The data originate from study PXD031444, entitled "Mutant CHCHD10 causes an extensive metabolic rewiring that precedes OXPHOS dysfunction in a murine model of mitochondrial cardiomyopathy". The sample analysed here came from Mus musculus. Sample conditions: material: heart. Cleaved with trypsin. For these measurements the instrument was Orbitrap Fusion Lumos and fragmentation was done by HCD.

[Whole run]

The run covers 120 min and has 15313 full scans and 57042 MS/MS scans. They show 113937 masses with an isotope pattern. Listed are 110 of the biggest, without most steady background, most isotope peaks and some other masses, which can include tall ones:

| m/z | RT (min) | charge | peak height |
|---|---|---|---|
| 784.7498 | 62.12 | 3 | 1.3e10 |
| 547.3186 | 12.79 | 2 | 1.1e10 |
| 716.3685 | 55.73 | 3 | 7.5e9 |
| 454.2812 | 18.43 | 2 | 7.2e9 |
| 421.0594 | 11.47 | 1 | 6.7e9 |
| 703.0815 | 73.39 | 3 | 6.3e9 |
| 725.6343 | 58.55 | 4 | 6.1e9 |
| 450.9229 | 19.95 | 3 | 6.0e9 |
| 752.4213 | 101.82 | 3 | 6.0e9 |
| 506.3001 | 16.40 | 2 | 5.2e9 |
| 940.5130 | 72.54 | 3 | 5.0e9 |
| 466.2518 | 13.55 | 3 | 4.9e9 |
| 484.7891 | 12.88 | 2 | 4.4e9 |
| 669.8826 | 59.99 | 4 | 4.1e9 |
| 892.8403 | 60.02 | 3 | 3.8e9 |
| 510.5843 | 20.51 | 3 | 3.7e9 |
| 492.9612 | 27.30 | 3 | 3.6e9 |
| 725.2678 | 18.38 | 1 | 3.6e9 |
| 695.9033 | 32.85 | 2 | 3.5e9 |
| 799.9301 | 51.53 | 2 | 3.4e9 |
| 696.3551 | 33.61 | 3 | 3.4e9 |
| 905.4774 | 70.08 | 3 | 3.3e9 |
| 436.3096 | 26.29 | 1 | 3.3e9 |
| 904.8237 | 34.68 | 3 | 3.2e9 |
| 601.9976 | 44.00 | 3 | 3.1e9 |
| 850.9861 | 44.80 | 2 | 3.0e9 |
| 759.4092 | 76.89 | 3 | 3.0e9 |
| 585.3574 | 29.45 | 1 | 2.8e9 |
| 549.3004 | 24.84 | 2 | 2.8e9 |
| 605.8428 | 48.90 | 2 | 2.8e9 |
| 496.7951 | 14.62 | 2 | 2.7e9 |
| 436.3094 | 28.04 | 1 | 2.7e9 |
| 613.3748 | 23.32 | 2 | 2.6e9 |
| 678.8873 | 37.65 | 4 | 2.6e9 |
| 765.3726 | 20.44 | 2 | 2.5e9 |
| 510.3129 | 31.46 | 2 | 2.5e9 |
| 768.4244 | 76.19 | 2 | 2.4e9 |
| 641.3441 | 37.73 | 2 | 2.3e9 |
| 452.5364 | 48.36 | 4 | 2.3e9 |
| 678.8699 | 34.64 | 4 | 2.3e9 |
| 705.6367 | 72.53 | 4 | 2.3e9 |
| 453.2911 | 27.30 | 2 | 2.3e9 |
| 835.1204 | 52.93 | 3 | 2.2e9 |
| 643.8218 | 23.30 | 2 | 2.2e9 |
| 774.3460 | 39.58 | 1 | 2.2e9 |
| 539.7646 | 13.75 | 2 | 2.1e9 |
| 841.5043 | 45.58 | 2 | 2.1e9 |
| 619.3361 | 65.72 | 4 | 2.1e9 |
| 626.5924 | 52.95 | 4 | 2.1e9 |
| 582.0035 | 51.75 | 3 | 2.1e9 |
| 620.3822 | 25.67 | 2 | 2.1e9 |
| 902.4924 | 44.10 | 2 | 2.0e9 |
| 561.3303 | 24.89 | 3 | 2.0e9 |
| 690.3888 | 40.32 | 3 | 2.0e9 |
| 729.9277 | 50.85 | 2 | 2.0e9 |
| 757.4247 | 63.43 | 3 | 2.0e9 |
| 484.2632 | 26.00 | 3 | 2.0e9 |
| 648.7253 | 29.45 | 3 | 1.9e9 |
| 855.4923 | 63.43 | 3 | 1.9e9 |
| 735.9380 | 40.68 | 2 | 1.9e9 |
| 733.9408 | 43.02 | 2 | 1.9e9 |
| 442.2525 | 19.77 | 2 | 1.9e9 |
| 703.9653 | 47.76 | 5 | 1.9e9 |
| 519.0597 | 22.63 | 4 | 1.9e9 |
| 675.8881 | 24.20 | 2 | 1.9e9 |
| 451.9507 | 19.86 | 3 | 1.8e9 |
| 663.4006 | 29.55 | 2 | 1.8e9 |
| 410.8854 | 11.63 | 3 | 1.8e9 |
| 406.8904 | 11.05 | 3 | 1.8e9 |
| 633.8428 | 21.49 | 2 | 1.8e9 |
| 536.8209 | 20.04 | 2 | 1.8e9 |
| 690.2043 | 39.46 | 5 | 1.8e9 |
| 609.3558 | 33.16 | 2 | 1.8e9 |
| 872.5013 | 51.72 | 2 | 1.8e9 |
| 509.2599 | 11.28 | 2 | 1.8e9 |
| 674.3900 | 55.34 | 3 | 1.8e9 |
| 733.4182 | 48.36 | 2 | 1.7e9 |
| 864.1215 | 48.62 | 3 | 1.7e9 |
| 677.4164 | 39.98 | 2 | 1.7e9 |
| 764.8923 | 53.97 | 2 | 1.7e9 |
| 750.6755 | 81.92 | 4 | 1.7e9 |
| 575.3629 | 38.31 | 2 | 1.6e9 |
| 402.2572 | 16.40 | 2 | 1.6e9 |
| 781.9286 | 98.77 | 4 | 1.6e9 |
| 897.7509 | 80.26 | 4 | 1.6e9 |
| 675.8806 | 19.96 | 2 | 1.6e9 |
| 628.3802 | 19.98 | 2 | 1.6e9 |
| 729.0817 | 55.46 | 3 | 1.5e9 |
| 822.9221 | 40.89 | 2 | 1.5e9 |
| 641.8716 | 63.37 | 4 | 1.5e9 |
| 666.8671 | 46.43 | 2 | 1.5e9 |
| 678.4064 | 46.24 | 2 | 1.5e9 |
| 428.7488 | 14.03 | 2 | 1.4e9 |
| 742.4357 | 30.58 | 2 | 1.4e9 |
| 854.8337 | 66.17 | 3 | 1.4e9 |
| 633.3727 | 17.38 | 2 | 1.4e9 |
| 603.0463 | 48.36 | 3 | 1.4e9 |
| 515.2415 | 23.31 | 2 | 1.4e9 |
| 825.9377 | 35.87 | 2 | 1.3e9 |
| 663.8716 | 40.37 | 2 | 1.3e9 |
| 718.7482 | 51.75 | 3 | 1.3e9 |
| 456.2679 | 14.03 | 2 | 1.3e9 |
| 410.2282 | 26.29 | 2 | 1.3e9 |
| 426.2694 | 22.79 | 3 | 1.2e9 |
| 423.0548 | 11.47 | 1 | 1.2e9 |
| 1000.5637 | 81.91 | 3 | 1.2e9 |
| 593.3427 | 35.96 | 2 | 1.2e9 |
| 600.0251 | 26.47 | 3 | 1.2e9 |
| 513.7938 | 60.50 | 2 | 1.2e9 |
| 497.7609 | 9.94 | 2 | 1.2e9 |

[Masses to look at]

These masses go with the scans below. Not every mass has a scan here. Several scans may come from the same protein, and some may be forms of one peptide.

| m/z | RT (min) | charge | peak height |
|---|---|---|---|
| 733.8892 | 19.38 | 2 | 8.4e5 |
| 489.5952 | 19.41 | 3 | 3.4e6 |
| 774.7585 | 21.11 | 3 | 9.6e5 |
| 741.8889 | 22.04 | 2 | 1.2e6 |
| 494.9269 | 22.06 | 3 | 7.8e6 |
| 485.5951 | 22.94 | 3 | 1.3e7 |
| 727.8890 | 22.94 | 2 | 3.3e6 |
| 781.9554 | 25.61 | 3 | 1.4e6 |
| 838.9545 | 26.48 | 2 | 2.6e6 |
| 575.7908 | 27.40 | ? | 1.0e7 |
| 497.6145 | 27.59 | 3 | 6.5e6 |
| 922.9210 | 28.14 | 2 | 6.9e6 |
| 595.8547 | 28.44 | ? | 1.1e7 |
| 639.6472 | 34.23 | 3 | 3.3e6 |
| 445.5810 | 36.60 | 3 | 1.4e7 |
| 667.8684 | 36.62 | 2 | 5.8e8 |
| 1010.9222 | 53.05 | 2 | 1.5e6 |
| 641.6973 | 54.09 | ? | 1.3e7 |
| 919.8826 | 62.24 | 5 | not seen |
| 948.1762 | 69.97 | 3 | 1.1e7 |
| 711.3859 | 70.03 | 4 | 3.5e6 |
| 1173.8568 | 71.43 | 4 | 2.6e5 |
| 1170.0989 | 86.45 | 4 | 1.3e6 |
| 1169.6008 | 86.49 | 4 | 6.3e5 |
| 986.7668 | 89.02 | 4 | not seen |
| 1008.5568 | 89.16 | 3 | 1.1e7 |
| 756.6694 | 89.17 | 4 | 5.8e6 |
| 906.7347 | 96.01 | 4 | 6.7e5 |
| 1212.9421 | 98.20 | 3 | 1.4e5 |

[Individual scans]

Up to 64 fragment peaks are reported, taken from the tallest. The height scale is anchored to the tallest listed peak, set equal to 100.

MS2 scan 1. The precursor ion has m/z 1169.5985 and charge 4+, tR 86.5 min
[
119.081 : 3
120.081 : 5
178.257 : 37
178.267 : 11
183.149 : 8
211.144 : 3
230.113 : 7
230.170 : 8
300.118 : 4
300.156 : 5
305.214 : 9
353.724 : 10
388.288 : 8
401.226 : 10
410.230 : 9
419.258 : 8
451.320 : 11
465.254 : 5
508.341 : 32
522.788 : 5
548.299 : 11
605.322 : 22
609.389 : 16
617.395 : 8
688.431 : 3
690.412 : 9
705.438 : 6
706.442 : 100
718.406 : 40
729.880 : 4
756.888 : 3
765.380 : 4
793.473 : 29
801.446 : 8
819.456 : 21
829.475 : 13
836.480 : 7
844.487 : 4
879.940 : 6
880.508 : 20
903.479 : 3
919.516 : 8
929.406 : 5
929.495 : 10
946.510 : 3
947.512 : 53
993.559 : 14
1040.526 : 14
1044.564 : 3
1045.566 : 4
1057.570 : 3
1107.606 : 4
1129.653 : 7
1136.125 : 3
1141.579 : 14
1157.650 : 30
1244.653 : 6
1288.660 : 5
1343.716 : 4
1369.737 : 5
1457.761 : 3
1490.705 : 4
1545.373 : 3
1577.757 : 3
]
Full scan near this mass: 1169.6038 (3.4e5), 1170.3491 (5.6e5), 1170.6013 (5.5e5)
Peptide call: (tmtpro)-NEGITQPLPDSPK(tmtpro)PMGTDQAIDALSSDFTC(cam)SSPTGK(tmtpro) (confidence 0.99)
Protein: Calpastatin (Cast, P51125)
Identified fragments: [(120.081, "imm F"), (183.149, "int. PL-CO"), (211.144, "int. PL"), (230.113, "int. TQ"), (300.118, "int. PDS"), (300.156, "int. EGI"), (305.214, "intact tag"), (353.724, "y4 2+"), (419.258, "b1"), (451.320, "y1"), (508.341, "y2"), (548.299, "b2"), (605.322, "b3"), (609.389, "y3"), (617.395, "int. SPK(tmtpro)"), (688.431, "y4-H2O"), (690.412, "a4"), (706.442, "y4"), (718.406, "b4"), (793.473, "y5"), (801.446, "b5-H2O"), (819.456, "b5"), (829.475, "int. PDSPK(tmtpro)"), (880.508, "y6"), (919.516, "a6"), (929.495, "b6-H2O"), (947.512, "b6"), (993.559, "b13 2+"), (1040.526, "y7"), (1044.564, "b7"), (1045.566, "b7 iso1"), (1107.606, "b15 2+"), (1129.653, "a8"), (1136.125, "b16 2+"), (1141.579, "y8"), (1157.650, "b8"), (1288.660, "y9"), (1343.716, "b20 2+"), (1369.737, "b10"), (1457.761, "b22 2+"), (1490.705, "y11"), (1577.757, "y12")]

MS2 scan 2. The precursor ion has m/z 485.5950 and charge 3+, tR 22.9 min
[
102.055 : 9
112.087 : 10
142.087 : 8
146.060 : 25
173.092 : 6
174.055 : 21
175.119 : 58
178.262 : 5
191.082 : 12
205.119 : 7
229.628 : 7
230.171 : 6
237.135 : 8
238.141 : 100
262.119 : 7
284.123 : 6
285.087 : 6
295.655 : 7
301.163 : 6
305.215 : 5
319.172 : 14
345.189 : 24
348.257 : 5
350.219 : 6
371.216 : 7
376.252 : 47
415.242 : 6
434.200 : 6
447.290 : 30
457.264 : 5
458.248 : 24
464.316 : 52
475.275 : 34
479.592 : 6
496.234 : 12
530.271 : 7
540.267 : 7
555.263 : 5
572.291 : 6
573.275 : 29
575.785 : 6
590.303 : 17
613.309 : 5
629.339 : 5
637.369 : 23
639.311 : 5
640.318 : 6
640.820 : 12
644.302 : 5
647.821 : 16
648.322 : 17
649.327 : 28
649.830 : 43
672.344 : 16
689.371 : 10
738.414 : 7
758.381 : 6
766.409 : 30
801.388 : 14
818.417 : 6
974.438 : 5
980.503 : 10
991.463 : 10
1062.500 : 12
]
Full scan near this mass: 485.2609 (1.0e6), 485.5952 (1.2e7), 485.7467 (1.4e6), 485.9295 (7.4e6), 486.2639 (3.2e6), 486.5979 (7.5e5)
Peptide call: (tmtpro)-AAW(kyn)EVDSGRR (confidence 0.90)
Protein: Medium-chain specific acyl-CoA dehydrogenase, mitochondrial (Acadm, P45952)
Identified fragments: [(102.055, "imm E"), (112.087, "imm R-NH3"), (175.119, "y1"), (229.628, "y4-NH3 2+"), (238.141, "y4 2+"), (262.119, "int. AW(kyn)"), (295.655, "y5 2+"), (301.163, "int. SGR"), (305.215, "intact tag"), (345.189, "y6 2+"), (348.257, "a1"), (371.216, "y3-NH3"), (376.252, "b1"), (447.290, "b2"), (457.264, "y4-H2O"), (458.248, "y4-NH3"), (475.275, "y4"), (479.592, "parent-H2O 3+"), (496.234, "y8-NH3 2+"), (540.267, "y9 2+"), (572.291, "y5-H2O"), (573.275, "y5-NH3"), (590.303, "y5"), (637.369, "b3"), (672.344, "y6-NH3"), (689.371, "y6"), (738.414, "a4"), (766.409, "b4"), (801.388, "y7-NH3"), (818.417, "y7"), (980.503, "b6"), (991.463, "y8-NH3"), (1062.500, "y9-NH3")]

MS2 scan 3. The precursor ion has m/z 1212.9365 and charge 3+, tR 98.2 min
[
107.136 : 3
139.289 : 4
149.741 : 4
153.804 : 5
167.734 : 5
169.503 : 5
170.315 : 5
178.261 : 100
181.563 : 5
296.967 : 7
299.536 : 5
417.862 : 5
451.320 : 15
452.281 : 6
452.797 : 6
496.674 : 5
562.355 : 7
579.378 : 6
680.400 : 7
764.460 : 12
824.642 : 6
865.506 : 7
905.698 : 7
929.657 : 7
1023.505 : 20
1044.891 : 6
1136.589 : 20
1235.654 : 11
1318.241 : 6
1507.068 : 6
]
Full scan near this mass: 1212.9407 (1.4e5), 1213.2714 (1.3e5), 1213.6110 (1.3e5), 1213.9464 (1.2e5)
Peptide call: (tmtpro)-FLDDNNIVTSSGDTTC(cam)ALWDIETGQQK(tmtpro) (confidence 0.90)
Protein: Guanine nucleotide-binding protein G(I)/G(S)/G(T) subunit beta-3 (Gnb3, Q61011)
Identified fragments: [(451.320, "y1"), (452.281, "b1"), (562.355, "y2-NH3"), (579.378, "y2"), (680.400, "b3"), (764.460, "y4"), (865.506, "y5"), (1023.505, "b6"), (1136.589, "b7"), (1235.654, "b8")]

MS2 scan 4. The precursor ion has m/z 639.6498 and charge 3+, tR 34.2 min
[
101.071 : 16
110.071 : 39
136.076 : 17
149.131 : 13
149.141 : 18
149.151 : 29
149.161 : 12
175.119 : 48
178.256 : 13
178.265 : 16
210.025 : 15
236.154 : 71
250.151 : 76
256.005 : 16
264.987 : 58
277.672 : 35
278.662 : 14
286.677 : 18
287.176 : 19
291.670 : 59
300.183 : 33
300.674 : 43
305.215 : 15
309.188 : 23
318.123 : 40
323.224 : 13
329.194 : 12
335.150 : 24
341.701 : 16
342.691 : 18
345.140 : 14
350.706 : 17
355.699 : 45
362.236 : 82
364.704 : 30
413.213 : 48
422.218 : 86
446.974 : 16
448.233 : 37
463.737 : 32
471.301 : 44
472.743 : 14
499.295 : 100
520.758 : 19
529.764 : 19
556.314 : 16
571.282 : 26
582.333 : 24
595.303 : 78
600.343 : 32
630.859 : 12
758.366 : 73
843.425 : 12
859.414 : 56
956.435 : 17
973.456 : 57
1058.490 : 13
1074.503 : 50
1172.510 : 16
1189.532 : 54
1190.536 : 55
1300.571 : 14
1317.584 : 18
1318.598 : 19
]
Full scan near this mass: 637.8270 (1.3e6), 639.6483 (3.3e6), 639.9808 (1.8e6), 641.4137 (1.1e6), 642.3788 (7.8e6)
Peptide call: (tmtpro)-GHTQDTNTYFLC(cam)R (confidence 0.99)
Protein: FAD synthase (Flad1, Q8R123)
Identified fragments: [(101.071, "imm Q"), (110.071, "imm H"), (136.076, "imm Y"), (175.119, "y1"), (250.151, "b2 2+"), (291.670, "b3-H2O 2+"), (300.674, "b3 2+"), (305.215, "intact tag"), (318.123, "y2-NH3"), (335.150, "y2"), (345.140, "int. TQD"), (355.699, "b4-H2O 2+"), (362.236, "b1"), (364.704, "b4 2+"), (413.213, "b5-H2O 2+"), (422.218, "b5 2+"), (448.233, "y3"), (463.737, "b6-H2O 2+"), (471.301, "a2"), (472.743, "b6 2+"), (499.295, "b2"), (520.758, "b7-H2O 2+"), (529.764, "b7 2+"), (571.282, "b8-H2O 2+"), (582.333, "b3-H2O"), (595.303, "y4"), (600.343, "b3"), (758.366, "y5"), (843.425, "b5"), (859.414, "y6"), (956.435, "y7-NH3"), (973.456, "y7"), (1074.503, "y8"), (1172.510, "y9-NH3"), (1189.532, "y9"), (1190.536, "y9 iso1"), (1300.571, "y10-NH3"), (1317.584, "y10"), (1318.598, "y10 iso1")]

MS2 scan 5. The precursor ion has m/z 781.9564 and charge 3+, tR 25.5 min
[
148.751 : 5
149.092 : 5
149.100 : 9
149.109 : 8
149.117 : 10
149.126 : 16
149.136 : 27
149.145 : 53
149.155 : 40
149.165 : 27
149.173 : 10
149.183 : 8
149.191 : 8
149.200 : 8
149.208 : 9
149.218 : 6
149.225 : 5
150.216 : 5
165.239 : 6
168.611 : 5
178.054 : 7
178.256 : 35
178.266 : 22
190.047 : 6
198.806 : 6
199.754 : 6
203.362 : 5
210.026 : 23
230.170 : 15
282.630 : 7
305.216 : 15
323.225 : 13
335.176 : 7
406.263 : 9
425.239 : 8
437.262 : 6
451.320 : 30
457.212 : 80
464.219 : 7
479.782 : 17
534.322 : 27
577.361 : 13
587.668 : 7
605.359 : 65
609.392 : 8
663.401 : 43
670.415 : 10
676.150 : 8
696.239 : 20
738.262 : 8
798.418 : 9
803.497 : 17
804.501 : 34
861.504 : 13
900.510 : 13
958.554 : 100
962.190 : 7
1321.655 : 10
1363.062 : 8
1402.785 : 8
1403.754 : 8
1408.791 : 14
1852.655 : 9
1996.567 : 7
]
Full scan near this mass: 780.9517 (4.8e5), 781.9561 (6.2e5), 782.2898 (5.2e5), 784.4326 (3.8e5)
Peptide call: no peptide assigned

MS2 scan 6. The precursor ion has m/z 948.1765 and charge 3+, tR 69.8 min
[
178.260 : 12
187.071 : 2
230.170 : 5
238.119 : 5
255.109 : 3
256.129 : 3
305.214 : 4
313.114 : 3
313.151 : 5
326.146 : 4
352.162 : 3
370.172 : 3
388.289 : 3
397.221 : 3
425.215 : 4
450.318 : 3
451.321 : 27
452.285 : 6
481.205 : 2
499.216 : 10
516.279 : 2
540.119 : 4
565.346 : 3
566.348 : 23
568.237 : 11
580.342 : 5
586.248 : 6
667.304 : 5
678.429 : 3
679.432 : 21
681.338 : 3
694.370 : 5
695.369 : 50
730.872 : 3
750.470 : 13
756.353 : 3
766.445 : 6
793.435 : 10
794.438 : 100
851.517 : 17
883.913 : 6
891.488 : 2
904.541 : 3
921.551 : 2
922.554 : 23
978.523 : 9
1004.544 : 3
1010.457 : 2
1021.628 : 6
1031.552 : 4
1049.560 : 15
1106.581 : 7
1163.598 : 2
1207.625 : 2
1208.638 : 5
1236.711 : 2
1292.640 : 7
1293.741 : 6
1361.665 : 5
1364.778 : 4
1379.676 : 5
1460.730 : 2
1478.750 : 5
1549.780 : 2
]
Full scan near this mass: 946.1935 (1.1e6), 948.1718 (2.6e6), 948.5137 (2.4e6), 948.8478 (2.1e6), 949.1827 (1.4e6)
Peptide call: (tmtpro)-FQDVPSAGGESVAGGGTVATALDK(tmtpro) (confidence 0.99)
Protein: Calpastatin (Cast, P51125)
Identified fragments: [(187.071, "int. GE"), (238.119, "int. PSA-H2O"), (256.129, "int. PSA"), (305.214, "intact tag"), (313.151, "int. PSAG"), (370.172, "int. PSAGG"), (451.321, "y1"), (452.285, "b1"), (499.216, "int. PSAGGE"), (566.348, "y2"), (580.342, "b2"), (679.432, "y3"), (695.369, "b3"), (750.470, "y4"), (766.445, "a4"), (794.438, "b4"), (851.517, "y5"), (891.488, "b5"), (904.541, "y6-H2O"), (922.554, "y6"), (978.523, "b6"), (1021.628, "y7"), (1031.552, "b7-H2O"), (1049.560, "b7"), (1106.581, "b8"), (1163.598, "b9"), (1236.711, "y10"), (1292.640, "b10"), (1293.741, "y11"), (1361.665, "b11-H2O"), (1364.778, "y12"), (1379.676, "b11"), (1460.730, "b12-H2O"), (1478.750, "b12"), (1549.780, "b13")]

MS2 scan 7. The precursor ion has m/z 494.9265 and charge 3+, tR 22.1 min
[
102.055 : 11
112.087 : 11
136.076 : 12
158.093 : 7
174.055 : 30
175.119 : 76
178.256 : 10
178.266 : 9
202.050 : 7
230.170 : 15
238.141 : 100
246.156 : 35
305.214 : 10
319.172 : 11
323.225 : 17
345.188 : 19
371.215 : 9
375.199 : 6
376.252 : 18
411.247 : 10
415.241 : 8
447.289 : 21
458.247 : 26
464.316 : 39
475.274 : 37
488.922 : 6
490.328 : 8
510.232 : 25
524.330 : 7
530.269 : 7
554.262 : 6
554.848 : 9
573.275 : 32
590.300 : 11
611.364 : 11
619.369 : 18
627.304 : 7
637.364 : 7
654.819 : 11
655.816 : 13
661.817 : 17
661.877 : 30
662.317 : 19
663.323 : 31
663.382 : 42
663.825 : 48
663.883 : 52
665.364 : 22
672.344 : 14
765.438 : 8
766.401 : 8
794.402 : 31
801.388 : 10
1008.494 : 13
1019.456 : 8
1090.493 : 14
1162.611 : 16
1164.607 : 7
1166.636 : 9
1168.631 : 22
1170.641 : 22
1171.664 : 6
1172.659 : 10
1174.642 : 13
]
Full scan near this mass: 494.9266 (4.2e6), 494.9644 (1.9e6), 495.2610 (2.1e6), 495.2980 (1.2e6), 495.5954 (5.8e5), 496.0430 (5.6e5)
Compared with scan 2, this peptide measures about 27.99 Da heavier. Shared peaks include scan 2's b1, b2, y1, y4, y4 2+, y5 and y6 2+. Moved by the same mass, divided by the ion's charge: that scan's b3 to 665.364, b4 to 794.402, b6 to 1008.494, y9 2+ to 554.262.
Peptide call: (tmtpro)-AAW(diox)EVDSGRR (confidence 0.90)
Protein: Medium-chain specific acyl-CoA dehydrogenase, mitochondrial (Acadm, P45952)
Identified fragments: [(102.055, "imm E"), (112.087, "imm R-NH3"), (158.093, "y1-NH3"), (175.119, "y1"), (238.141, "y4 2+"), (305.214, "intact tag"), (345.188, "y6 2+"), (371.215, "y3-NH3"), (376.252, "b1"), (447.289, "b2"), (458.247, "y4-NH3"), (475.274, "y4"), (488.922, "parent-H2O 3+"), (510.232, "y8-NH3 2+"), (554.262, "y9 2+"), (573.275, "y5-NH3"), (590.300, "y5"), (637.364, "a3"), (665.364, "b3"), (672.344, "y6-NH3"), (766.401, "a4"), (794.402, "b4"), (801.388, "y7-NH3"), (1008.494, "b6"), (1019.456, "y8-NH3"), (1090.493, "y9-NH3")]

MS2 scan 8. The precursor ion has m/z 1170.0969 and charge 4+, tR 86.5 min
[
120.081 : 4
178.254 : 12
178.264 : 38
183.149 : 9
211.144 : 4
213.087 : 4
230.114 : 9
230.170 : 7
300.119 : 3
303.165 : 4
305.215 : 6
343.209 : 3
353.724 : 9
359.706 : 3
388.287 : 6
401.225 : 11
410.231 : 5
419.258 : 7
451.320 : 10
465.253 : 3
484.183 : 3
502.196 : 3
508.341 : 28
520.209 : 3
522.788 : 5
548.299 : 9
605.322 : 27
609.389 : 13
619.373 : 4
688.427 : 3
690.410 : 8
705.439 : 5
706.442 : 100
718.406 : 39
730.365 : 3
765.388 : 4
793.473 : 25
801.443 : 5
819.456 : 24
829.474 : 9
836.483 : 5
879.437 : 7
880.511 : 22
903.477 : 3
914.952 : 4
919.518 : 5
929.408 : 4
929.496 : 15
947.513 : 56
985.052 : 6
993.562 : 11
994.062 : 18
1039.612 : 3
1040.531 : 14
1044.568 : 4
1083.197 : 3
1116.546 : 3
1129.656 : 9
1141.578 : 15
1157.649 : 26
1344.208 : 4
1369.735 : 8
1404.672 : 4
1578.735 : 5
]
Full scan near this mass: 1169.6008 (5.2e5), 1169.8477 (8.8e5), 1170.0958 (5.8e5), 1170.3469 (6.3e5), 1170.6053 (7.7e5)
Peptide call: (tmtpro)-NEGITQPLPDSPK(tmtpro)PMGTDQ(deam)AIDALSSDFTC(cam)SSPTGK(tmtpro) selected as M+1 (confidence 0.60); else (tmtpro)-NEGITQPLPDSPK(tmtpro)PMGTDQAIDALSSDFTC(cam)SSPTGK(tmtpro) selected as M+2 (confidence 0.25)
Either deamidation, or the instrument picked a heavier isotope.
Protein: Calpastatin (Cast, P51125)
Identified fragments, assuming the first: [(120.081, "imm F"), (183.149, "int. PL-CO"), (211.144, "int. PL"), (213.087, "int. PD"), (230.114, "int. TQ"), (300.119, "int. PDS"), (305.215, "intact tag"), (353.724, "y4 2+"), (419.258, "b1"), (451.320, "y1"), (502.196, "int. PMGTD"), (508.341, "y2"), (548.299, "b2"), (605.322, "b3"), (609.389, "y3"), (688.427, "y4-H2O"), (690.410, "a4"), (706.442, "y4"), (718.406, "b4"), (793.473, "y5"), (801.443, "b5-H2O"), (819.456, "b5"), (829.474, "int. PDSPK(tmtpro)"), (880.511, "y6"), (919.518, "a6"), (929.496, "b6-H2O"), (947.513, "b6"), (985.052, "b13-NH3 2+"), (993.562, "b13 2+"), (994.062, "b13 2+ iso1"), (1040.531, "y7"), (1044.568, "b7"), (1129.656, "a8"), (1141.578, "y8"), (1157.649, "b8"), (1344.208, "b20 2+"), (1369.735, "b10")]

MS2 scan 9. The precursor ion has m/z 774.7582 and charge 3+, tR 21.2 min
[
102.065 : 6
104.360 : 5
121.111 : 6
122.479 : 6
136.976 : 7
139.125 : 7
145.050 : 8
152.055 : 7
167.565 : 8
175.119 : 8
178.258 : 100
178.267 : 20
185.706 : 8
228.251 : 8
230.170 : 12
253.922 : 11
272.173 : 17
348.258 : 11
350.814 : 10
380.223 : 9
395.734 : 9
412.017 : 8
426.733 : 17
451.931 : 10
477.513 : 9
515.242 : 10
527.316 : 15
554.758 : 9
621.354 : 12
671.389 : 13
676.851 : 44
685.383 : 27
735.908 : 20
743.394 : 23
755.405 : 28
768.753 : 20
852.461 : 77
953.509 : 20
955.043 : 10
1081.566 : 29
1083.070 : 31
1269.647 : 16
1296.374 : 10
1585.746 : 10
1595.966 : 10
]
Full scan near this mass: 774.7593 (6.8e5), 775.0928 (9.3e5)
Peptide call: (tmtpro)-K(tmtpro)SNDTSQTPPGETVPR (confidence 0.99)
Protein: Calpastatin (Cast, P51125)
Identified fragments: [(175.119, "y1"), (272.173, "y2"), (426.733, "y8 2+"), (527.316, "b4 2+"), (621.354, "b6 2+"), (685.383, "b7 2+"), (735.908, "b8 2+"), (755.405, "y7"), (768.753, "parent-H2O 3+"), (852.461, "y8"), (953.509, "y9"), (1081.566, "y10"), (1269.647, "y12"), (1585.746, "y15")]

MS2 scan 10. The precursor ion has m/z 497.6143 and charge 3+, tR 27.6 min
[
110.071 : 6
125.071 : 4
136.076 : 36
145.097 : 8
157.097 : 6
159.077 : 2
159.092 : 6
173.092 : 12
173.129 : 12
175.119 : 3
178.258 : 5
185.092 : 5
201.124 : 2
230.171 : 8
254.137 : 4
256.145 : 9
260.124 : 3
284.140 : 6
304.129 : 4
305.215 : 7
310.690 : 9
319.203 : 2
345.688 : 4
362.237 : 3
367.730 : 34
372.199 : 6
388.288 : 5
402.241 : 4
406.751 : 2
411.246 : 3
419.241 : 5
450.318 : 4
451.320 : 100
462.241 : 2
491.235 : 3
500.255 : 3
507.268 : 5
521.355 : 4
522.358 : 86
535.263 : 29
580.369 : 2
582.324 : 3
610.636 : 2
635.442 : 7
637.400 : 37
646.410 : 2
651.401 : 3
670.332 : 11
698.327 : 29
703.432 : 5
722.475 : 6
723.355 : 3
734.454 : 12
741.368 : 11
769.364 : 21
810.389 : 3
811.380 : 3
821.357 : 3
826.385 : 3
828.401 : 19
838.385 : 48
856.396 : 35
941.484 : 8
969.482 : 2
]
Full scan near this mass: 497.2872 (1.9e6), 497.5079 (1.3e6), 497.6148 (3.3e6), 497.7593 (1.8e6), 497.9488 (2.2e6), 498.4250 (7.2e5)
Peptide call: RNTYYASIAK(tmtpro) (confidence 0.99)
Protein: Medium-chain specific acyl-CoA dehydrogenase, mitochondrial (Acadm, P45952)
Identified fragments: [(136.076, "imm Y"), (159.077, "int. AS"), (173.129, "int. SI-CO"), (201.124, "int. SI"), (305.215, "intact tag"), (372.199, "b3"), (451.320, "y1"), (507.268, "a4"), (522.358, "y2"), (535.263, "b4"), (635.442, "y3"), (670.332, "a5"), (698.327, "b5"), (722.475, "y4"), (741.368, "a6"), (769.364, "b6"), (828.401, "a7"), (838.385, "b7-H2O"), (856.396, "b7"), (941.484, "a8"), (969.482, "b8")]

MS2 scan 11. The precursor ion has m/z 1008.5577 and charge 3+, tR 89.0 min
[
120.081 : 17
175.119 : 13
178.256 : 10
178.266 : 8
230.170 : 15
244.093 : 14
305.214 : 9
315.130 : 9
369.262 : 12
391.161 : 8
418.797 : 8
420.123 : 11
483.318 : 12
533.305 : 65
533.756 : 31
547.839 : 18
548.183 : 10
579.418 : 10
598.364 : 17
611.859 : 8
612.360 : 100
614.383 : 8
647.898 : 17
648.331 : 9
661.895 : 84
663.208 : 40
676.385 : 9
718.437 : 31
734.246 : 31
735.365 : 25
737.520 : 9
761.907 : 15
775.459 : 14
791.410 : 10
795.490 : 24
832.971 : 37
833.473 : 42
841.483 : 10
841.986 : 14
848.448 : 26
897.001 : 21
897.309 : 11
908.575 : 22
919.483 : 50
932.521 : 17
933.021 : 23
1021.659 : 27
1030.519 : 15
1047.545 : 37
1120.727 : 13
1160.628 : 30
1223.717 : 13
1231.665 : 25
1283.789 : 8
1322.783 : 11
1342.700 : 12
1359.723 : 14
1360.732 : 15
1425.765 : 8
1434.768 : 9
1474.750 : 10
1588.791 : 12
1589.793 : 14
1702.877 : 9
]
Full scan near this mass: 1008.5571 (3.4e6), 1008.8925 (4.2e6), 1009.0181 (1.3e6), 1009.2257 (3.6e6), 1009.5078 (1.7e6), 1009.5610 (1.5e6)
Peptide call: (tmtpro)-K(tmtpro)VEEEVINDQALQALSDSLGTR (confidence 0.99)
Protein: Calpastatin (Cast, P51125)
Identified fragments: [(175.119, "y1"), (244.093, "int. DQ"), (305.214, "intact tag"), (315.130, "int. DQA"), (369.262, "b1 2+"), (418.797, "b2 2+"), (483.318, "b3 2+"), (533.305, "y5"), (547.839, "b4 2+"), (612.360, "b5 2+"), (648.331, "y6"), (661.895, "b6 2+"), (718.437, "b7 2+"), (735.365, "y7"), (737.520, "b1"), (775.459, "b8 2+"), (832.971, "b9 2+"), (833.473, "b9 2+ iso1"), (848.448, "y8"), (897.001, "b10 2+"), (919.483, "y9"), (932.521, "b11 2+"), (933.021, "b11 2+ iso1"), (1030.519, "y10-NH3"), (1047.545, "y10"), (1160.628, "y11"), (1223.717, "b5"), (1231.665, "y12"), (1322.783, "b6"), (1342.700, "y13-NH3"), (1359.723, "y13"), (1360.732, "y13 iso1"), (1474.750, "y14"), (1588.791, "y15"), (1589.793, "y15 iso1")]

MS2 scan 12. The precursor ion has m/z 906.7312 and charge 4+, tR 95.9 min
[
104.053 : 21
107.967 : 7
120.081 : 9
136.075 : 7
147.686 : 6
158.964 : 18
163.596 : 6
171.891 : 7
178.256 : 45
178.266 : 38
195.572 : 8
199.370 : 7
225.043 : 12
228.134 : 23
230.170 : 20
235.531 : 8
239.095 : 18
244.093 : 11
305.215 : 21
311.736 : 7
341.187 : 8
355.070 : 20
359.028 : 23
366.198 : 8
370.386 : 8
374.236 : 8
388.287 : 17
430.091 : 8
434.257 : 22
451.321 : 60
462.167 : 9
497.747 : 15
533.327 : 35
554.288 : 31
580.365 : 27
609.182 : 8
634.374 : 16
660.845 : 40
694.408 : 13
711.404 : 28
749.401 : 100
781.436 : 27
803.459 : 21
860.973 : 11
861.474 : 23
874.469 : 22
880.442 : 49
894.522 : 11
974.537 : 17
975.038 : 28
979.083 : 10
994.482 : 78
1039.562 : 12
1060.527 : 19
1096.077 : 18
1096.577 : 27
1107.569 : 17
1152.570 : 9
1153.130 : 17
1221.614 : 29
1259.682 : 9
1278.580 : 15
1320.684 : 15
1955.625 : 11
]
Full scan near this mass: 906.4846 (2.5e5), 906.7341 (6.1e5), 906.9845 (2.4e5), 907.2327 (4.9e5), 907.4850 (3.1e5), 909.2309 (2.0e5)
Peptide call: (tmtpro)-EVTDMNLNVINEGGIDK(tmtpro)LGEYMEK(tmtpro) (confidence 0.99)
Protein: Protein Niban 2 (Niban2, Q8R1F1)
Identified fragments: [(104.053, "imm M"), (136.075, "imm Y"), (228.134, "int. NL"), (244.093, "int. NE"), (305.215, "intact tag"), (434.257, "b1"), (451.321, "y1"), (462.167, "int. TDMN"), (533.327, "b2"), (580.365, "y2"), (634.374, "b3"), (711.404, "y3"), (749.401, "b4"), (803.459, "y8 2+"), (860.973, "y9 2+"), (874.469, "y4"), (880.442, "b5"), (974.537, "y12 2+"), (975.038, "y12 2+ iso1"), (994.482, "b6"), (1060.527, "y6"), (1096.077, "y14 2+"), (1096.577, "y14 2+ iso1"), (1107.569, "b7"), (1221.614, "b8"), (1320.684, "b9")]

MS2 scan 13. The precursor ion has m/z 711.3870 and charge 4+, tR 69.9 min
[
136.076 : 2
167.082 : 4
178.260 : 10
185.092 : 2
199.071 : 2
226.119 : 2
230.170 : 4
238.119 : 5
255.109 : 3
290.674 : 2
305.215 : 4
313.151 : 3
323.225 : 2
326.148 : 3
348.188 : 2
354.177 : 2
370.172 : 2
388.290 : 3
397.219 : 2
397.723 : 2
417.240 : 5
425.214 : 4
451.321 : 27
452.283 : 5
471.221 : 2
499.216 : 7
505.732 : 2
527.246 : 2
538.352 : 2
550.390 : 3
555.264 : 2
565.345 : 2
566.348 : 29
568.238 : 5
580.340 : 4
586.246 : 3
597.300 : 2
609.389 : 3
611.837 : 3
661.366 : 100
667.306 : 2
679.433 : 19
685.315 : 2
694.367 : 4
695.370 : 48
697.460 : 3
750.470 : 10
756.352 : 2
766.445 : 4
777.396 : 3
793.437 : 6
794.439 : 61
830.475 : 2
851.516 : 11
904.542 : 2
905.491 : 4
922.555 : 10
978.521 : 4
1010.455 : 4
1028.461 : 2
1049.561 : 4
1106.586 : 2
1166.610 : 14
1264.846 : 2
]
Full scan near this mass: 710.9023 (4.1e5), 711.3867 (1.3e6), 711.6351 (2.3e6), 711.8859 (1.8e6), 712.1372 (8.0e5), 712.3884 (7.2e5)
The same neutral mass as scan 6, at another charge and at about the same time. Recurring here: scan 6's b7, b8, y1, y2, y3, y4, y5 and y6.
Peptide call: (tmtpro)-FQDVPSAGGESVAGGGTVATALDK(tmtpro) (confidence 0.99)
Protein: Calpastatin (Cast, P51125)
Identified fragments: [(167.082, "int. PS-H2O"), (185.092, "int. PS"), (305.215, "intact tag"), (313.151, "int. PSAG"), (370.172, "int. PSAGG"), (451.321, "y1"), (452.283, "b1"), (499.216, "int. PSAGGE"), (566.348, "y2"), (580.340, "b2"), (679.433, "y3"), (695.370, "b3"), (750.470, "y4"), (766.445, "a4"), (794.439, "b4"), (851.516, "y5"), (904.542, "y6-H2O"), (922.555, "y6"), (978.521, "b6"), (1049.561, "b7"), (1106.586, "b8")]

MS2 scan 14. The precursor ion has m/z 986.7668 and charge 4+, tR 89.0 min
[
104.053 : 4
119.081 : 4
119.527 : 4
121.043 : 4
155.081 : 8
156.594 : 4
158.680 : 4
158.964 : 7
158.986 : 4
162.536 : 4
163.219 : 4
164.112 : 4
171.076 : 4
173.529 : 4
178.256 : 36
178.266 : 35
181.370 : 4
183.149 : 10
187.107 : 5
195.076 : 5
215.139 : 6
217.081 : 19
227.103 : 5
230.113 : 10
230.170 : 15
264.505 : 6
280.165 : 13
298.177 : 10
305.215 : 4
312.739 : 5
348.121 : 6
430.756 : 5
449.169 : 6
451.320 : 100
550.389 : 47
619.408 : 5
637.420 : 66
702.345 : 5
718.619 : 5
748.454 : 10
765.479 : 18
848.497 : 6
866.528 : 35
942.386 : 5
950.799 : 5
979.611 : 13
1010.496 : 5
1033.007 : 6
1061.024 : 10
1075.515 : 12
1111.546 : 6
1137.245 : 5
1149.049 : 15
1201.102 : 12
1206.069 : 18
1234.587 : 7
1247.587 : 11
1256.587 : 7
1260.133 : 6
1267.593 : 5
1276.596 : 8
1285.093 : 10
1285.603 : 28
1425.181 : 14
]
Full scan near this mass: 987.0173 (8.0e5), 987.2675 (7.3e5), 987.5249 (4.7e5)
Peptide call: SEMTPEELQK(tmtpro)REEEEFNTGPLSVLTQSVK(tmtpro) (confidence 0.99)
Protein: Small nuclear ribonucleoprotein Sm D2 (Snrpd2, P62317)
Identified fragments: [(104.053, "imm M"), (155.081, "int. GP"), (187.107, "int. SV"), (215.139, "int. LT"), (217.081, "b2"), (227.103, "int. PE"), (230.113, "int. TQ"), (280.165, "int. PLS-H2O"), (298.177, "int. PLS"), (305.215, "intact tag"), (348.121, "b3"), (449.169, "b4"), (451.320, "y1"), (550.389, "y2"), (619.408, "y3-H2O"), (637.420, "y3"), (748.454, "y4-NH3"), (765.479, "y4"), (866.528, "y5"), (979.611, "y6"), (1075.515, "b15 2+"), (1149.049, "b16 2+"), (1206.069, "b17 2+"), (1247.587, "b18-H2O 2+"), (1256.587, "b18 2+"), (1276.596, "b19-NH3 2+"), (1425.181, "b22-NH3 2+")]

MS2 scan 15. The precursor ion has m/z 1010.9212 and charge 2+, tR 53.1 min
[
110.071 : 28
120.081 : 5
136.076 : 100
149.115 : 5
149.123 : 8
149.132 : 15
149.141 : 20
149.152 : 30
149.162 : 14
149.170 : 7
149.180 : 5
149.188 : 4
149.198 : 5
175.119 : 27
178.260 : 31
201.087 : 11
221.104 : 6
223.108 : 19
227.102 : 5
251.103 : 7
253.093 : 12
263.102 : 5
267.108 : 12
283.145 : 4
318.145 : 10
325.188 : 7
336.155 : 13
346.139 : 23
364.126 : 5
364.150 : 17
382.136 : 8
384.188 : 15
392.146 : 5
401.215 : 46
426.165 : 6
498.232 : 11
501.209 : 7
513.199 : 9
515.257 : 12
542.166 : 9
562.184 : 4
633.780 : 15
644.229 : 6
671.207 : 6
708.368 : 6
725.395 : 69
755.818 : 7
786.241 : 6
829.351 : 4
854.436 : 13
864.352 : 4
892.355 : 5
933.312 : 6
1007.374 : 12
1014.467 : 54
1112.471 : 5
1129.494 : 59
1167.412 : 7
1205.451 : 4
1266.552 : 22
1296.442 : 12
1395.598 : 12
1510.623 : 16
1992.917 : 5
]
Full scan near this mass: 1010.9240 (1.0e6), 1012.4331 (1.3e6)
Peptide call: (ac)-ASYFDEHDC(cam)EPLNPER (confidence 0.99)
Protein: E3 ubiquitin-protein ligase RNF181 (Rnf181, Q9CY62)
Identified fragments: [(110.071, "imm H"), (120.081, "imm F"), (136.076, "imm Y"), (175.119, "y1"), (201.087, "b2"), (223.108, "int. SY-CO"), (227.102, "int. EP"), (251.103, "int. SY"), (253.093, "int. HD"), (263.102, "int. FD"), (267.108, "int. EH"), (325.188, "int. PLN"), (336.155, "a3"), (346.139, "b3-H2O"), (364.126, "int. DEH-H2O"), (364.150, "b3"), (382.136, "int. DEH"), (384.188, "y3-NH3"), (392.146, "int. FDE"), (401.215, "y3"), (426.165, "int. YFD"), (498.232, "y4-NH3"), (513.199, "int. SYFD"), (515.257, "y4"), (542.166, "int. EHDC(cam)"), (633.780, "y10 2+"), (708.368, "y6-NH3"), (725.395, "y6"), (755.818, "y12 2+"), (829.351, "y13 2+"), (854.436, "y7"), (864.352, "a7"), (892.355, "b7"), (1007.374, "b8"), (1014.467, "y8"), (1112.471, "y9-NH3"), (1129.494, "y9"), (1167.412, "b9"), (1266.552, "y10"), (1296.442, "b10"), (1395.598, "y11"), (1510.623, "y12")]

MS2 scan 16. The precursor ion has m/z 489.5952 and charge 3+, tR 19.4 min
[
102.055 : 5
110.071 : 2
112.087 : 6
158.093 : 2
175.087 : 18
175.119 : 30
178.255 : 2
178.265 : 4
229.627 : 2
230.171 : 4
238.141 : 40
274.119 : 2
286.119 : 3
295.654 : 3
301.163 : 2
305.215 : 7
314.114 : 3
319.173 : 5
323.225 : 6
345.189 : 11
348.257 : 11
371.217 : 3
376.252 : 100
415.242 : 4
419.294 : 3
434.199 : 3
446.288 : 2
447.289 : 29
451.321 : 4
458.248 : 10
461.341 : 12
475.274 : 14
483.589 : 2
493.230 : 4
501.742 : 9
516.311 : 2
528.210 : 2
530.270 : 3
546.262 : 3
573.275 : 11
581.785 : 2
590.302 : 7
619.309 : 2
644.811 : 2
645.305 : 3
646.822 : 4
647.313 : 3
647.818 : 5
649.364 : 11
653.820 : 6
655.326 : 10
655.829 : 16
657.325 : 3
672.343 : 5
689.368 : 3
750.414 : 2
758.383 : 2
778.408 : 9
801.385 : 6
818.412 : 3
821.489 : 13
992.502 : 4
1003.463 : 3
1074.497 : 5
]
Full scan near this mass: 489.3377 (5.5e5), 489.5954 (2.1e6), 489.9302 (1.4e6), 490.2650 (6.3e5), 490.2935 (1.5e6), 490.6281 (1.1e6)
Relative to scan 2, this peptide measures about 12.00 Da heavier. The peaks in common include that scan's y1, y4, y4 2+, y5, y5 2+, y6, y6 2+ and y7. Moved by the same mass, divided by the ion's charge: scan 2's b3 to 649.364, b4 to 778.408, b6 to 992.502, y9 2+ to 546.262.
Peptide call: (tmtpro)-AAW(ox)EVDSGRR (confidence 0.90)
Protein: Medium-chain specific acyl-CoA dehydrogenase, mitochondrial (Acadm, P45952)
Identified fragments: [(102.055, "imm E"), (112.087, "imm R-NH3"), (158.093, "y1-NH3"), (175.119, "y1"), (229.627, "y4-NH3 2+"), (238.141, "y4 2+"), (274.119, "int. AW(ox)"), (295.654, "y5 2+"), (301.163, "int. SGR"), (305.215, "intact tag"), (345.189, "y6 2+"), (348.257, "a1"), (371.217, "y3-NH3"), (376.252, "b1"), (419.294, "a2"), (447.289, "b2"), (458.248, "y4-NH3"), (475.274, "y4"), (483.589, "parent-H2O 3+"), (501.742, "y8-H2O 2+"), (546.262, "y9 2+"), (573.275, "y5-NH3"), (590.302, "y5"), (649.364, "b3"), (672.343, "y6-NH3"), (689.368, "y6"), (750.414, "a4"), (778.408, "b4"), (801.385, "y7-NH3"), (818.412, "y7"), (992.502, "b6"), (1003.463, "y8-NH3"), (1074.497, "y9-NH3")]

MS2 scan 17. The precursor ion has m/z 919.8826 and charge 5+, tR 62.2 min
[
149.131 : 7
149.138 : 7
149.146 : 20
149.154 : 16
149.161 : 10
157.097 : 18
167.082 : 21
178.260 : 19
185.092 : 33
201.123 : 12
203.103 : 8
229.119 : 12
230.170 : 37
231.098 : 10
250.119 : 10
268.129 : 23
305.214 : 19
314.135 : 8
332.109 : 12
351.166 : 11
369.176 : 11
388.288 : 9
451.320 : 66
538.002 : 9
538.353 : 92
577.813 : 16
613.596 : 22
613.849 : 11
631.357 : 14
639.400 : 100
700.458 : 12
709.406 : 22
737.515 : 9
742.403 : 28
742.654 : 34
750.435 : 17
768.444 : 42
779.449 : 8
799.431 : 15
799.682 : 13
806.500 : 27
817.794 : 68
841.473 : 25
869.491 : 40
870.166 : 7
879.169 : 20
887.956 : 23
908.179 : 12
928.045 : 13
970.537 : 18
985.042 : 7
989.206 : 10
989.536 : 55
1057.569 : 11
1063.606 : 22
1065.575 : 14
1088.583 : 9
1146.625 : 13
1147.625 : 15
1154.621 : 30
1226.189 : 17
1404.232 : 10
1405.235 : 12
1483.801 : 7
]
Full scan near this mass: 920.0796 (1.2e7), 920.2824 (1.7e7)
Peptide call: (tmtpro)-K(tmtpro)TEK(tmtpro)PDQDRDPIDALSEDLDSC(cam)PSTTETSK(tmtpro) (confidence 0.99)
Protein: Calpastatin (Cast, P51125)
Identified fragments: [(157.097, "int. PS-CO"), (167.082, "int. PS-H2O"), (185.092, "int. PS"), (201.123, "int. LS"), (203.103, "int. TT"), (229.119, "int. ID"), (231.098, "int. TE"), (305.214, "intact tag"), (332.109, "int. SED"), (451.320, "y1"), (538.002, "b6 3+"), (538.353, "y2"), (577.813, "y8 2+"), (639.400, "y3"), (700.458, "b4 2+"), (709.406, "b10 3+"), (737.515, "b1"), (750.435, "y4-H2O"), (768.444, "y4"), (779.449, "b12 3+"), (806.500, "b6 2+"), (817.794, "b13 3+"), (841.473, "b14 3+"), (869.491, "y5"), (879.169, "b15 3+"), (908.179, "b16 3+"), (928.045, "b8 2+"), (970.537, "y6"), (989.536, "b18 3+"), (1057.569, "y7"), (1063.606, "b10 2+"), (1065.575, "b20 3+"), (1154.621, "y8"), (1226.189, "b13 2+"), (1483.801, "b18 2+")]

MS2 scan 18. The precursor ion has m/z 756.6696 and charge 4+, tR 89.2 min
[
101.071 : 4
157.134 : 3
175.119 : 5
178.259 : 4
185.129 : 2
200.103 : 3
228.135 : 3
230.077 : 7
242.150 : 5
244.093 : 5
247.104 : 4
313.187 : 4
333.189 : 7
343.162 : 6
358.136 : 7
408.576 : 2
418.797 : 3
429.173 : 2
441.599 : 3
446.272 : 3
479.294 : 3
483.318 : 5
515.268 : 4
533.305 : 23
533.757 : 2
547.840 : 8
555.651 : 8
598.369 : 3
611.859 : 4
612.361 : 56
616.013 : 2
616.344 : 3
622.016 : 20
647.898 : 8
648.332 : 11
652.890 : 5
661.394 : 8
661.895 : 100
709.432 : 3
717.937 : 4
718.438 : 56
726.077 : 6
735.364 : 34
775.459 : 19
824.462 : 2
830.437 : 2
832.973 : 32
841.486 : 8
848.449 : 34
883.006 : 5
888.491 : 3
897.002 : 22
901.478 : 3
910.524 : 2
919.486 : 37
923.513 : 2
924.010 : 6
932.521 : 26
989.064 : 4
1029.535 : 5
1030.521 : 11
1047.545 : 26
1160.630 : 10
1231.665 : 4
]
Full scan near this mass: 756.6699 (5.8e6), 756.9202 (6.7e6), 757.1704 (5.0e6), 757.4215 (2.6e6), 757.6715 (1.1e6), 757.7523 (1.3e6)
The same neutral mass as scan 11, in a different charge state and at about the same time. Shared peaks include that scan's y5, y6, y7, y8, y9, y10, y11 and y12.
Peptide call: (tmtpro)-K(tmtpro)VEEEVINDQALQALSDSLGTR (confidence 0.99)
Protein: Calpastatin (Cast, P51125)
Identified fragments: [(101.071, "imm Q"), (157.134, "int. AL-CO"), (175.119, "y1"), (185.129, "int. AL"), (200.103, "int. QA"), (228.135, "int. IN"), (230.077, "int. ND"), (242.150, "int. LQ"), (244.093, "int. DQ"), (313.187, "int. QAL"), (333.189, "y3"), (343.162, "int. IND"), (358.136, "int. NDQ"), (418.797, "b2 2+"), (429.173, "int. NDQA"), (446.272, "y4"), (483.318, "b3 2+"), (515.268, "y10-H2O 2+"), (533.305, "y5"), (547.840, "b4 2+"), (612.361, "b5 2+"), (648.332, "y6"), (652.890, "b6-H2O 2+"), (661.895, "b6 2+"), (709.432, "b7-H2O 2+"), (718.438, "b7 2+"), (735.364, "y7"), (775.459, "b8 2+"), (824.462, "b9-NH3 2+"), (830.437, "y8-H2O"), (832.973, "b9 2+"), (848.449, "y8"), (888.491, "b10-NH3 2+"), (897.002, "b10 2+"), (901.478, "y9-H2O"), (919.486, "y9"), (923.513, "b11-H2O 2+"), (924.010, "b11-NH3 2+"), (932.521, "b11 2+"), (989.064, "b12 2+"), (1029.535, "y10-H2O"), (1030.521, "y10-NH3"), (1047.545, "y10"), (1160.630, "y11"), (1231.665, "y12")]

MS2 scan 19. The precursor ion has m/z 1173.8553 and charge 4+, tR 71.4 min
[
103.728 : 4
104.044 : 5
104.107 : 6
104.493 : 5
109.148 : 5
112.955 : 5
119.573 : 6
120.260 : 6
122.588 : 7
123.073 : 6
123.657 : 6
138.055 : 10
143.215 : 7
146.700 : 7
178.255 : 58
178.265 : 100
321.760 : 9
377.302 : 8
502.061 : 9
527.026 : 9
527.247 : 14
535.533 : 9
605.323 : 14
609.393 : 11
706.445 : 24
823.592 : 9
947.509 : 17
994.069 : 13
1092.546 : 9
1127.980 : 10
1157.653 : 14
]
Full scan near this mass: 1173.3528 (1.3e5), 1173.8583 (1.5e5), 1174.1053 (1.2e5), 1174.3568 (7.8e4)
Peptide call: (tmtpro)-NEGITQPLPDSPK(tmtpro)PM(ox)GTDQAIDALSSDFTC(cam)SSPTGK(tmtpro) selected as M+1 (confidence 0.35); else (tmtpro)-NEGITQPLPDSP(ox)K(tmtpro)PMGTDQAIDALSSDFTC(cam)SSPTGK(tmtpro) selected as M+1 (confidence 0.05); else (tmtpro)-NEGITQPLPDSPK(tmtpro)P(ox)MGTDQAIDALSSDFTC(cam)SSPTGK(tmtpro) selected as M+1 (confidence 0.05); else (tmtpro)-NEGITQPLP(ox)DSPK(tmtpro)PMGTDQAIDALSSDFTC(cam)SSPTGK(tmtpro) selected as M+1 (confidence 0.05); else something unlisted (confidence 0.50)
The peaks do not settle the modification site.
Protein: Calpastatin (Cast, P51125), if the peptide is right
Identified fragments, assuming the first: [(605.323, "b3"), (609.393, "y3"), (706.445, "y4"), (947.509, "b6"), (1157.653, "b8")]

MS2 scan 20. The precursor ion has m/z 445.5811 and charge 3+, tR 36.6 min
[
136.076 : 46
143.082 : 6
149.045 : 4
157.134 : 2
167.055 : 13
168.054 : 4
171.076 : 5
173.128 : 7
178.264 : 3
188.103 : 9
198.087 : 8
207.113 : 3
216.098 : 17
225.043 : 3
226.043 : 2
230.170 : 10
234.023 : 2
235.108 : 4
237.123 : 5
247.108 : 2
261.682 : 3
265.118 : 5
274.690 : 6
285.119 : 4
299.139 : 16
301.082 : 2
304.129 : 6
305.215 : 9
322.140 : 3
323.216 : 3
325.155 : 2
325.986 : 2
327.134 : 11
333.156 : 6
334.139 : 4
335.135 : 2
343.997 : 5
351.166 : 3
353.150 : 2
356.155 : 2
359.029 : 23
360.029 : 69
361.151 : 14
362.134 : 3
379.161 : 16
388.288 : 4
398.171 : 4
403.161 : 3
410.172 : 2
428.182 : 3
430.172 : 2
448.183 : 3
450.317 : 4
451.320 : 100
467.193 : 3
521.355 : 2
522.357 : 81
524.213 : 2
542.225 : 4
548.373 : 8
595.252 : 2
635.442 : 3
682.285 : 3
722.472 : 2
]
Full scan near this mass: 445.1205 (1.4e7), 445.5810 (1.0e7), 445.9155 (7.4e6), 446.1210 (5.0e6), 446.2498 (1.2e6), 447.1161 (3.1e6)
Compared with scan 10, the neutral mass is about 156.10 Da lighter. The peaks in common include scan 10's y1, y2, y3 and y4. Moved by the same mass: scan 10's b3 to 216.098 (b2 here), b4 to 379.161 (b3 here), b5 to 542.225 (b4 here).
Peptide call: NTYYASIAK(tmtpro) (confidence 0.99)
Protein: Medium-chain specific acyl-CoA dehydrogenase, mitochondrial (Acadm, P45952)
Identified fragments: [(136.076, "imm Y"), (188.103, "a2"), (198.087, "b2-H2O"), (207.113, "int. YA-CO"), (216.098, "b2"), (235.108, "int. YA"), (237.123, "int. TY-CO"), (247.108, "int. TY-H2O"), (261.682, "y2 2+"), (265.118, "int. TY"), (299.139, "int. YY-CO"), (304.129, "int. YAS-H2O"), (305.215, "intact tag"), (322.140, "int. YAS"), (327.134, "int. YY"), (351.166, "a3"), (361.151, "b3-H2O"), (362.134, "b3-NH3"), (379.161, "b3"), (398.171, "int. YYA"), (410.172, "int. TYY-H2O"), (428.182, "int. TYY"), (451.320, "y1"), (522.357, "y2"), (524.213, "b4-H2O"), (542.225, "b4"), (595.252, "b5-H2O"), (635.442, "y3"), (682.285, "b6-H2O"), (722.472, "y4")]

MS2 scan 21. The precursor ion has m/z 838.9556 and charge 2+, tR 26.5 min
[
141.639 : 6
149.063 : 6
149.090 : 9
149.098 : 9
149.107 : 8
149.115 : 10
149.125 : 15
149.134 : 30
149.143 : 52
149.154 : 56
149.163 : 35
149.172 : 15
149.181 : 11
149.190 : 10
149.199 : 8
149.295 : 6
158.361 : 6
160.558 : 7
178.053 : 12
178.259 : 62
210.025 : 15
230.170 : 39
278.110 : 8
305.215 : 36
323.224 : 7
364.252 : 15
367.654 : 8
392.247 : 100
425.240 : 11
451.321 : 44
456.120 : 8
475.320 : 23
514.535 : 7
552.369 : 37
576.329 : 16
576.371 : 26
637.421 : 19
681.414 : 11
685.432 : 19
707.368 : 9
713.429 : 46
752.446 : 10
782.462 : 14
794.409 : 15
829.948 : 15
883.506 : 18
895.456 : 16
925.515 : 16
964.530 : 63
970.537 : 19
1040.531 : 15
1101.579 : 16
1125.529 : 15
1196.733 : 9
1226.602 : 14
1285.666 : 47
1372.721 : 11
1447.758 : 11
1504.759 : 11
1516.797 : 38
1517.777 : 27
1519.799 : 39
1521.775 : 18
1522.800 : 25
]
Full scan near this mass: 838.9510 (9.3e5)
Peptide call: (tmtpro)-SPSMSTTETK(tmtpro) (confidence 0.99)
Protein: Calpastatin (Cast, P51125)
Identified fragments: [(305.215, "intact tag"), (364.252, "a1"), (392.247, "b1"), (451.321, "y1"), (552.369, "y2"), (576.329, "b3"), (681.414, "y3"), (707.368, "b4"), (782.462, "y4"), (794.409, "b5"), (829.948, "parent-H2O 2+"), (883.506, "y5"), (895.456, "b6"), (970.537, "y6"), (1101.579, "y7"), (1125.529, "b8"), (1226.602, "b9"), (1285.666, "y9")]

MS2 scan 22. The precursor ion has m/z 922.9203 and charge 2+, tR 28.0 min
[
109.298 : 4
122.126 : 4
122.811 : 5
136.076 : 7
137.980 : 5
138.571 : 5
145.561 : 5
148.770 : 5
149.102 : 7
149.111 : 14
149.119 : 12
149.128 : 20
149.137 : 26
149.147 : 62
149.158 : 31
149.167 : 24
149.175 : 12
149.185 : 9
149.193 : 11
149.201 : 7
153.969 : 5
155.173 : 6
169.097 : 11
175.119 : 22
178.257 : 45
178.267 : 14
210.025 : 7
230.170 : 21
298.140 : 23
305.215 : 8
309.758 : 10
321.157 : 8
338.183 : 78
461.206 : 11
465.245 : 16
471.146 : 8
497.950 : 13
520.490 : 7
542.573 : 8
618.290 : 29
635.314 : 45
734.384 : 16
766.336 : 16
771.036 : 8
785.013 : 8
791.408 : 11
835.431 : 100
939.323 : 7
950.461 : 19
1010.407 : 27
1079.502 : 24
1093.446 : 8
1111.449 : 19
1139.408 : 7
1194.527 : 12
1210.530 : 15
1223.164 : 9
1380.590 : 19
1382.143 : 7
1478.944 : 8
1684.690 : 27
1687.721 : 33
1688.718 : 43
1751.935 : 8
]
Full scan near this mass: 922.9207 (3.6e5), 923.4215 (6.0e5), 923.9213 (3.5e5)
Peptide call: (tmtpro)-C(cam)GEDEDTVPAEYR (confidence 0.99)
Protein: Calpastatin (Cast, P51125)
Identified fragments: [(136.076, "imm Y"), (169.097, "int. PA"), (175.119, "y1"), (298.140, "int. PAE"), (305.215, "intact tag"), (321.157, "y2-NH3"), (338.183, "y2"), (461.206, "int. PAEY"), (465.245, "b1"), (618.290, "y5-NH3"), (635.314, "y5"), (734.384, "y6"), (766.336, "b4"), (835.431, "y7"), (950.461, "y8"), (1010.407, "b6"), (1079.502, "y9"), (1093.446, "b7-H2O"), (1111.449, "b7"), (1194.527, "y10"), (1210.530, "b8"), (1380.590, "y12")]

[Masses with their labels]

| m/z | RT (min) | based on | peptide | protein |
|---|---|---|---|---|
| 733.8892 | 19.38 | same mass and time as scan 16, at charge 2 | (tmtpro)-AAW(ox)EVDSGRR | Acadm |
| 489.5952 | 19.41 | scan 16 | (tmtpro)-AAW(ox)EVDSGRR | Acadm |
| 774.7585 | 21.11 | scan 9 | (tmtpro)-K(tmtpro)SNDTSQTPPGETVPR | Cast |
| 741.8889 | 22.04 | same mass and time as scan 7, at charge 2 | (tmtpro)-AAW(diox)EVDSGRR | Acadm |
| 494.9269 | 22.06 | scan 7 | (tmtpro)-AAW(diox)EVDSGRR | Acadm |
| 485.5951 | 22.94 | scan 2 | (tmtpro)-AAW(kyn)EVDSGRR | Acadm |
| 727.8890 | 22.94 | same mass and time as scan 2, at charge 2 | (tmtpro)-AAW(kyn)EVDSGRR | Acadm |
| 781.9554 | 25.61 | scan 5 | unknown | - |
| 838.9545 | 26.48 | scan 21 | (tmtpro)-SPSMSTTETK(tmtpro) | Cast |
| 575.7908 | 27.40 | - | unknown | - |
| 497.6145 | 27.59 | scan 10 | RNTYYASIAK(tmtpro) | Acadm |
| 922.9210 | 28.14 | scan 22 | (tmtpro)-C(cam)GEDEDTVPAEYR | Cast |
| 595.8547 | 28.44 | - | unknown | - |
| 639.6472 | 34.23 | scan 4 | (tmtpro)-GHTQDTNTYFLC(cam)R | Flad1 |
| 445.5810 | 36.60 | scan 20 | NTYYASIAK(tmtpro) | Acadm |
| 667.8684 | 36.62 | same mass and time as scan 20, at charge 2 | NTYYASIAK(tmtpro) | Acadm |
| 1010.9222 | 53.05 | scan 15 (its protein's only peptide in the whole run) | (ac)-ASYFDEHDC(cam)EPLNPER | Rnf181 (rests on one peptide) |
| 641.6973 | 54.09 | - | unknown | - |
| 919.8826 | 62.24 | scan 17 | (tmtpro)-K(tmtpro)TEK(tmtpro)PDQDRDPIDALSEDLDSC(cam)PSTTETSK(tmtpro) | Cast |
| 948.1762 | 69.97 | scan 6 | (tmtpro)-FQDVPSAGGESVAGGGTVATALDK(tmtpro) | Cast |
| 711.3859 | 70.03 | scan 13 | (tmtpro)-FQDVPSAGGESVAGGGTVATALDK(tmtpro) | Cast |
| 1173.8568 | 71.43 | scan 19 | (tmtpro)-NEGITQPLPDSPK(tmtpro)PM(ox)GTDQAIDALSSDFTC(cam)SSPTGK(tmtpro) selected as M+1 (only a guess) | Cast, if the peptide is right |
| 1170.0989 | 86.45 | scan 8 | (tmtpro)-NEGITQPLPDSPK(tmtpro)PMGTDQ(deam)AIDALSSDFTC(cam)SSPTGK(tmtpro) selected as M+1 (uncertain) | Cast |
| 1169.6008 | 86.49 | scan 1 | (tmtpro)-NEGITQPLPDSPK(tmtpro)PMGTDQAIDALSSDFTC(cam)SSPTGK(tmtpro) | Cast |
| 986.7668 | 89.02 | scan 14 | SEMTPEELQK(tmtpro)REEEEFNTGPLSVLTQSVK(tmtpro) | Snrpd2 |
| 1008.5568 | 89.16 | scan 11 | (tmtpro)-K(tmtpro)VEEEVINDQALQALSDSLGTR | Cast |
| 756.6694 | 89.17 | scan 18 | (tmtpro)-K(tmtpro)VEEEVINDQALQALSDSLGTR | Cast |
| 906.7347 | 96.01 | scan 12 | (tmtpro)-EVTDMNLNVINEGGIDK(tmtpro)LGEYMEK(tmtpro) | Niban2 |
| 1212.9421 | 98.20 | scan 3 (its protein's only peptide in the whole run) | (tmtpro)-FLDDNNIVTSSGDTTC(cam)ALWDIETGQQK(tmtpro) | Gnb3 (rests on one peptide) |

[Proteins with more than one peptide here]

- Scans 1, 6, 8, 9, 11, 13, 17, 18, 21 and 22: 7 peptides of Calpastatin (Cast, P51125). These scans cover residues 81-90, 181-204, 293-328, 360-381, 408-420, 472-487 and 715-744 of its 788 residues. Scan 19 may belong here too.
- Scans 2, 7, 10, 16 and 20: 3 peptides of Medium-chain specific acyl-CoA dehydrogenase, mitochondrial (Acadm, P45952). These scans cover residues 340-358 of its 421 residues.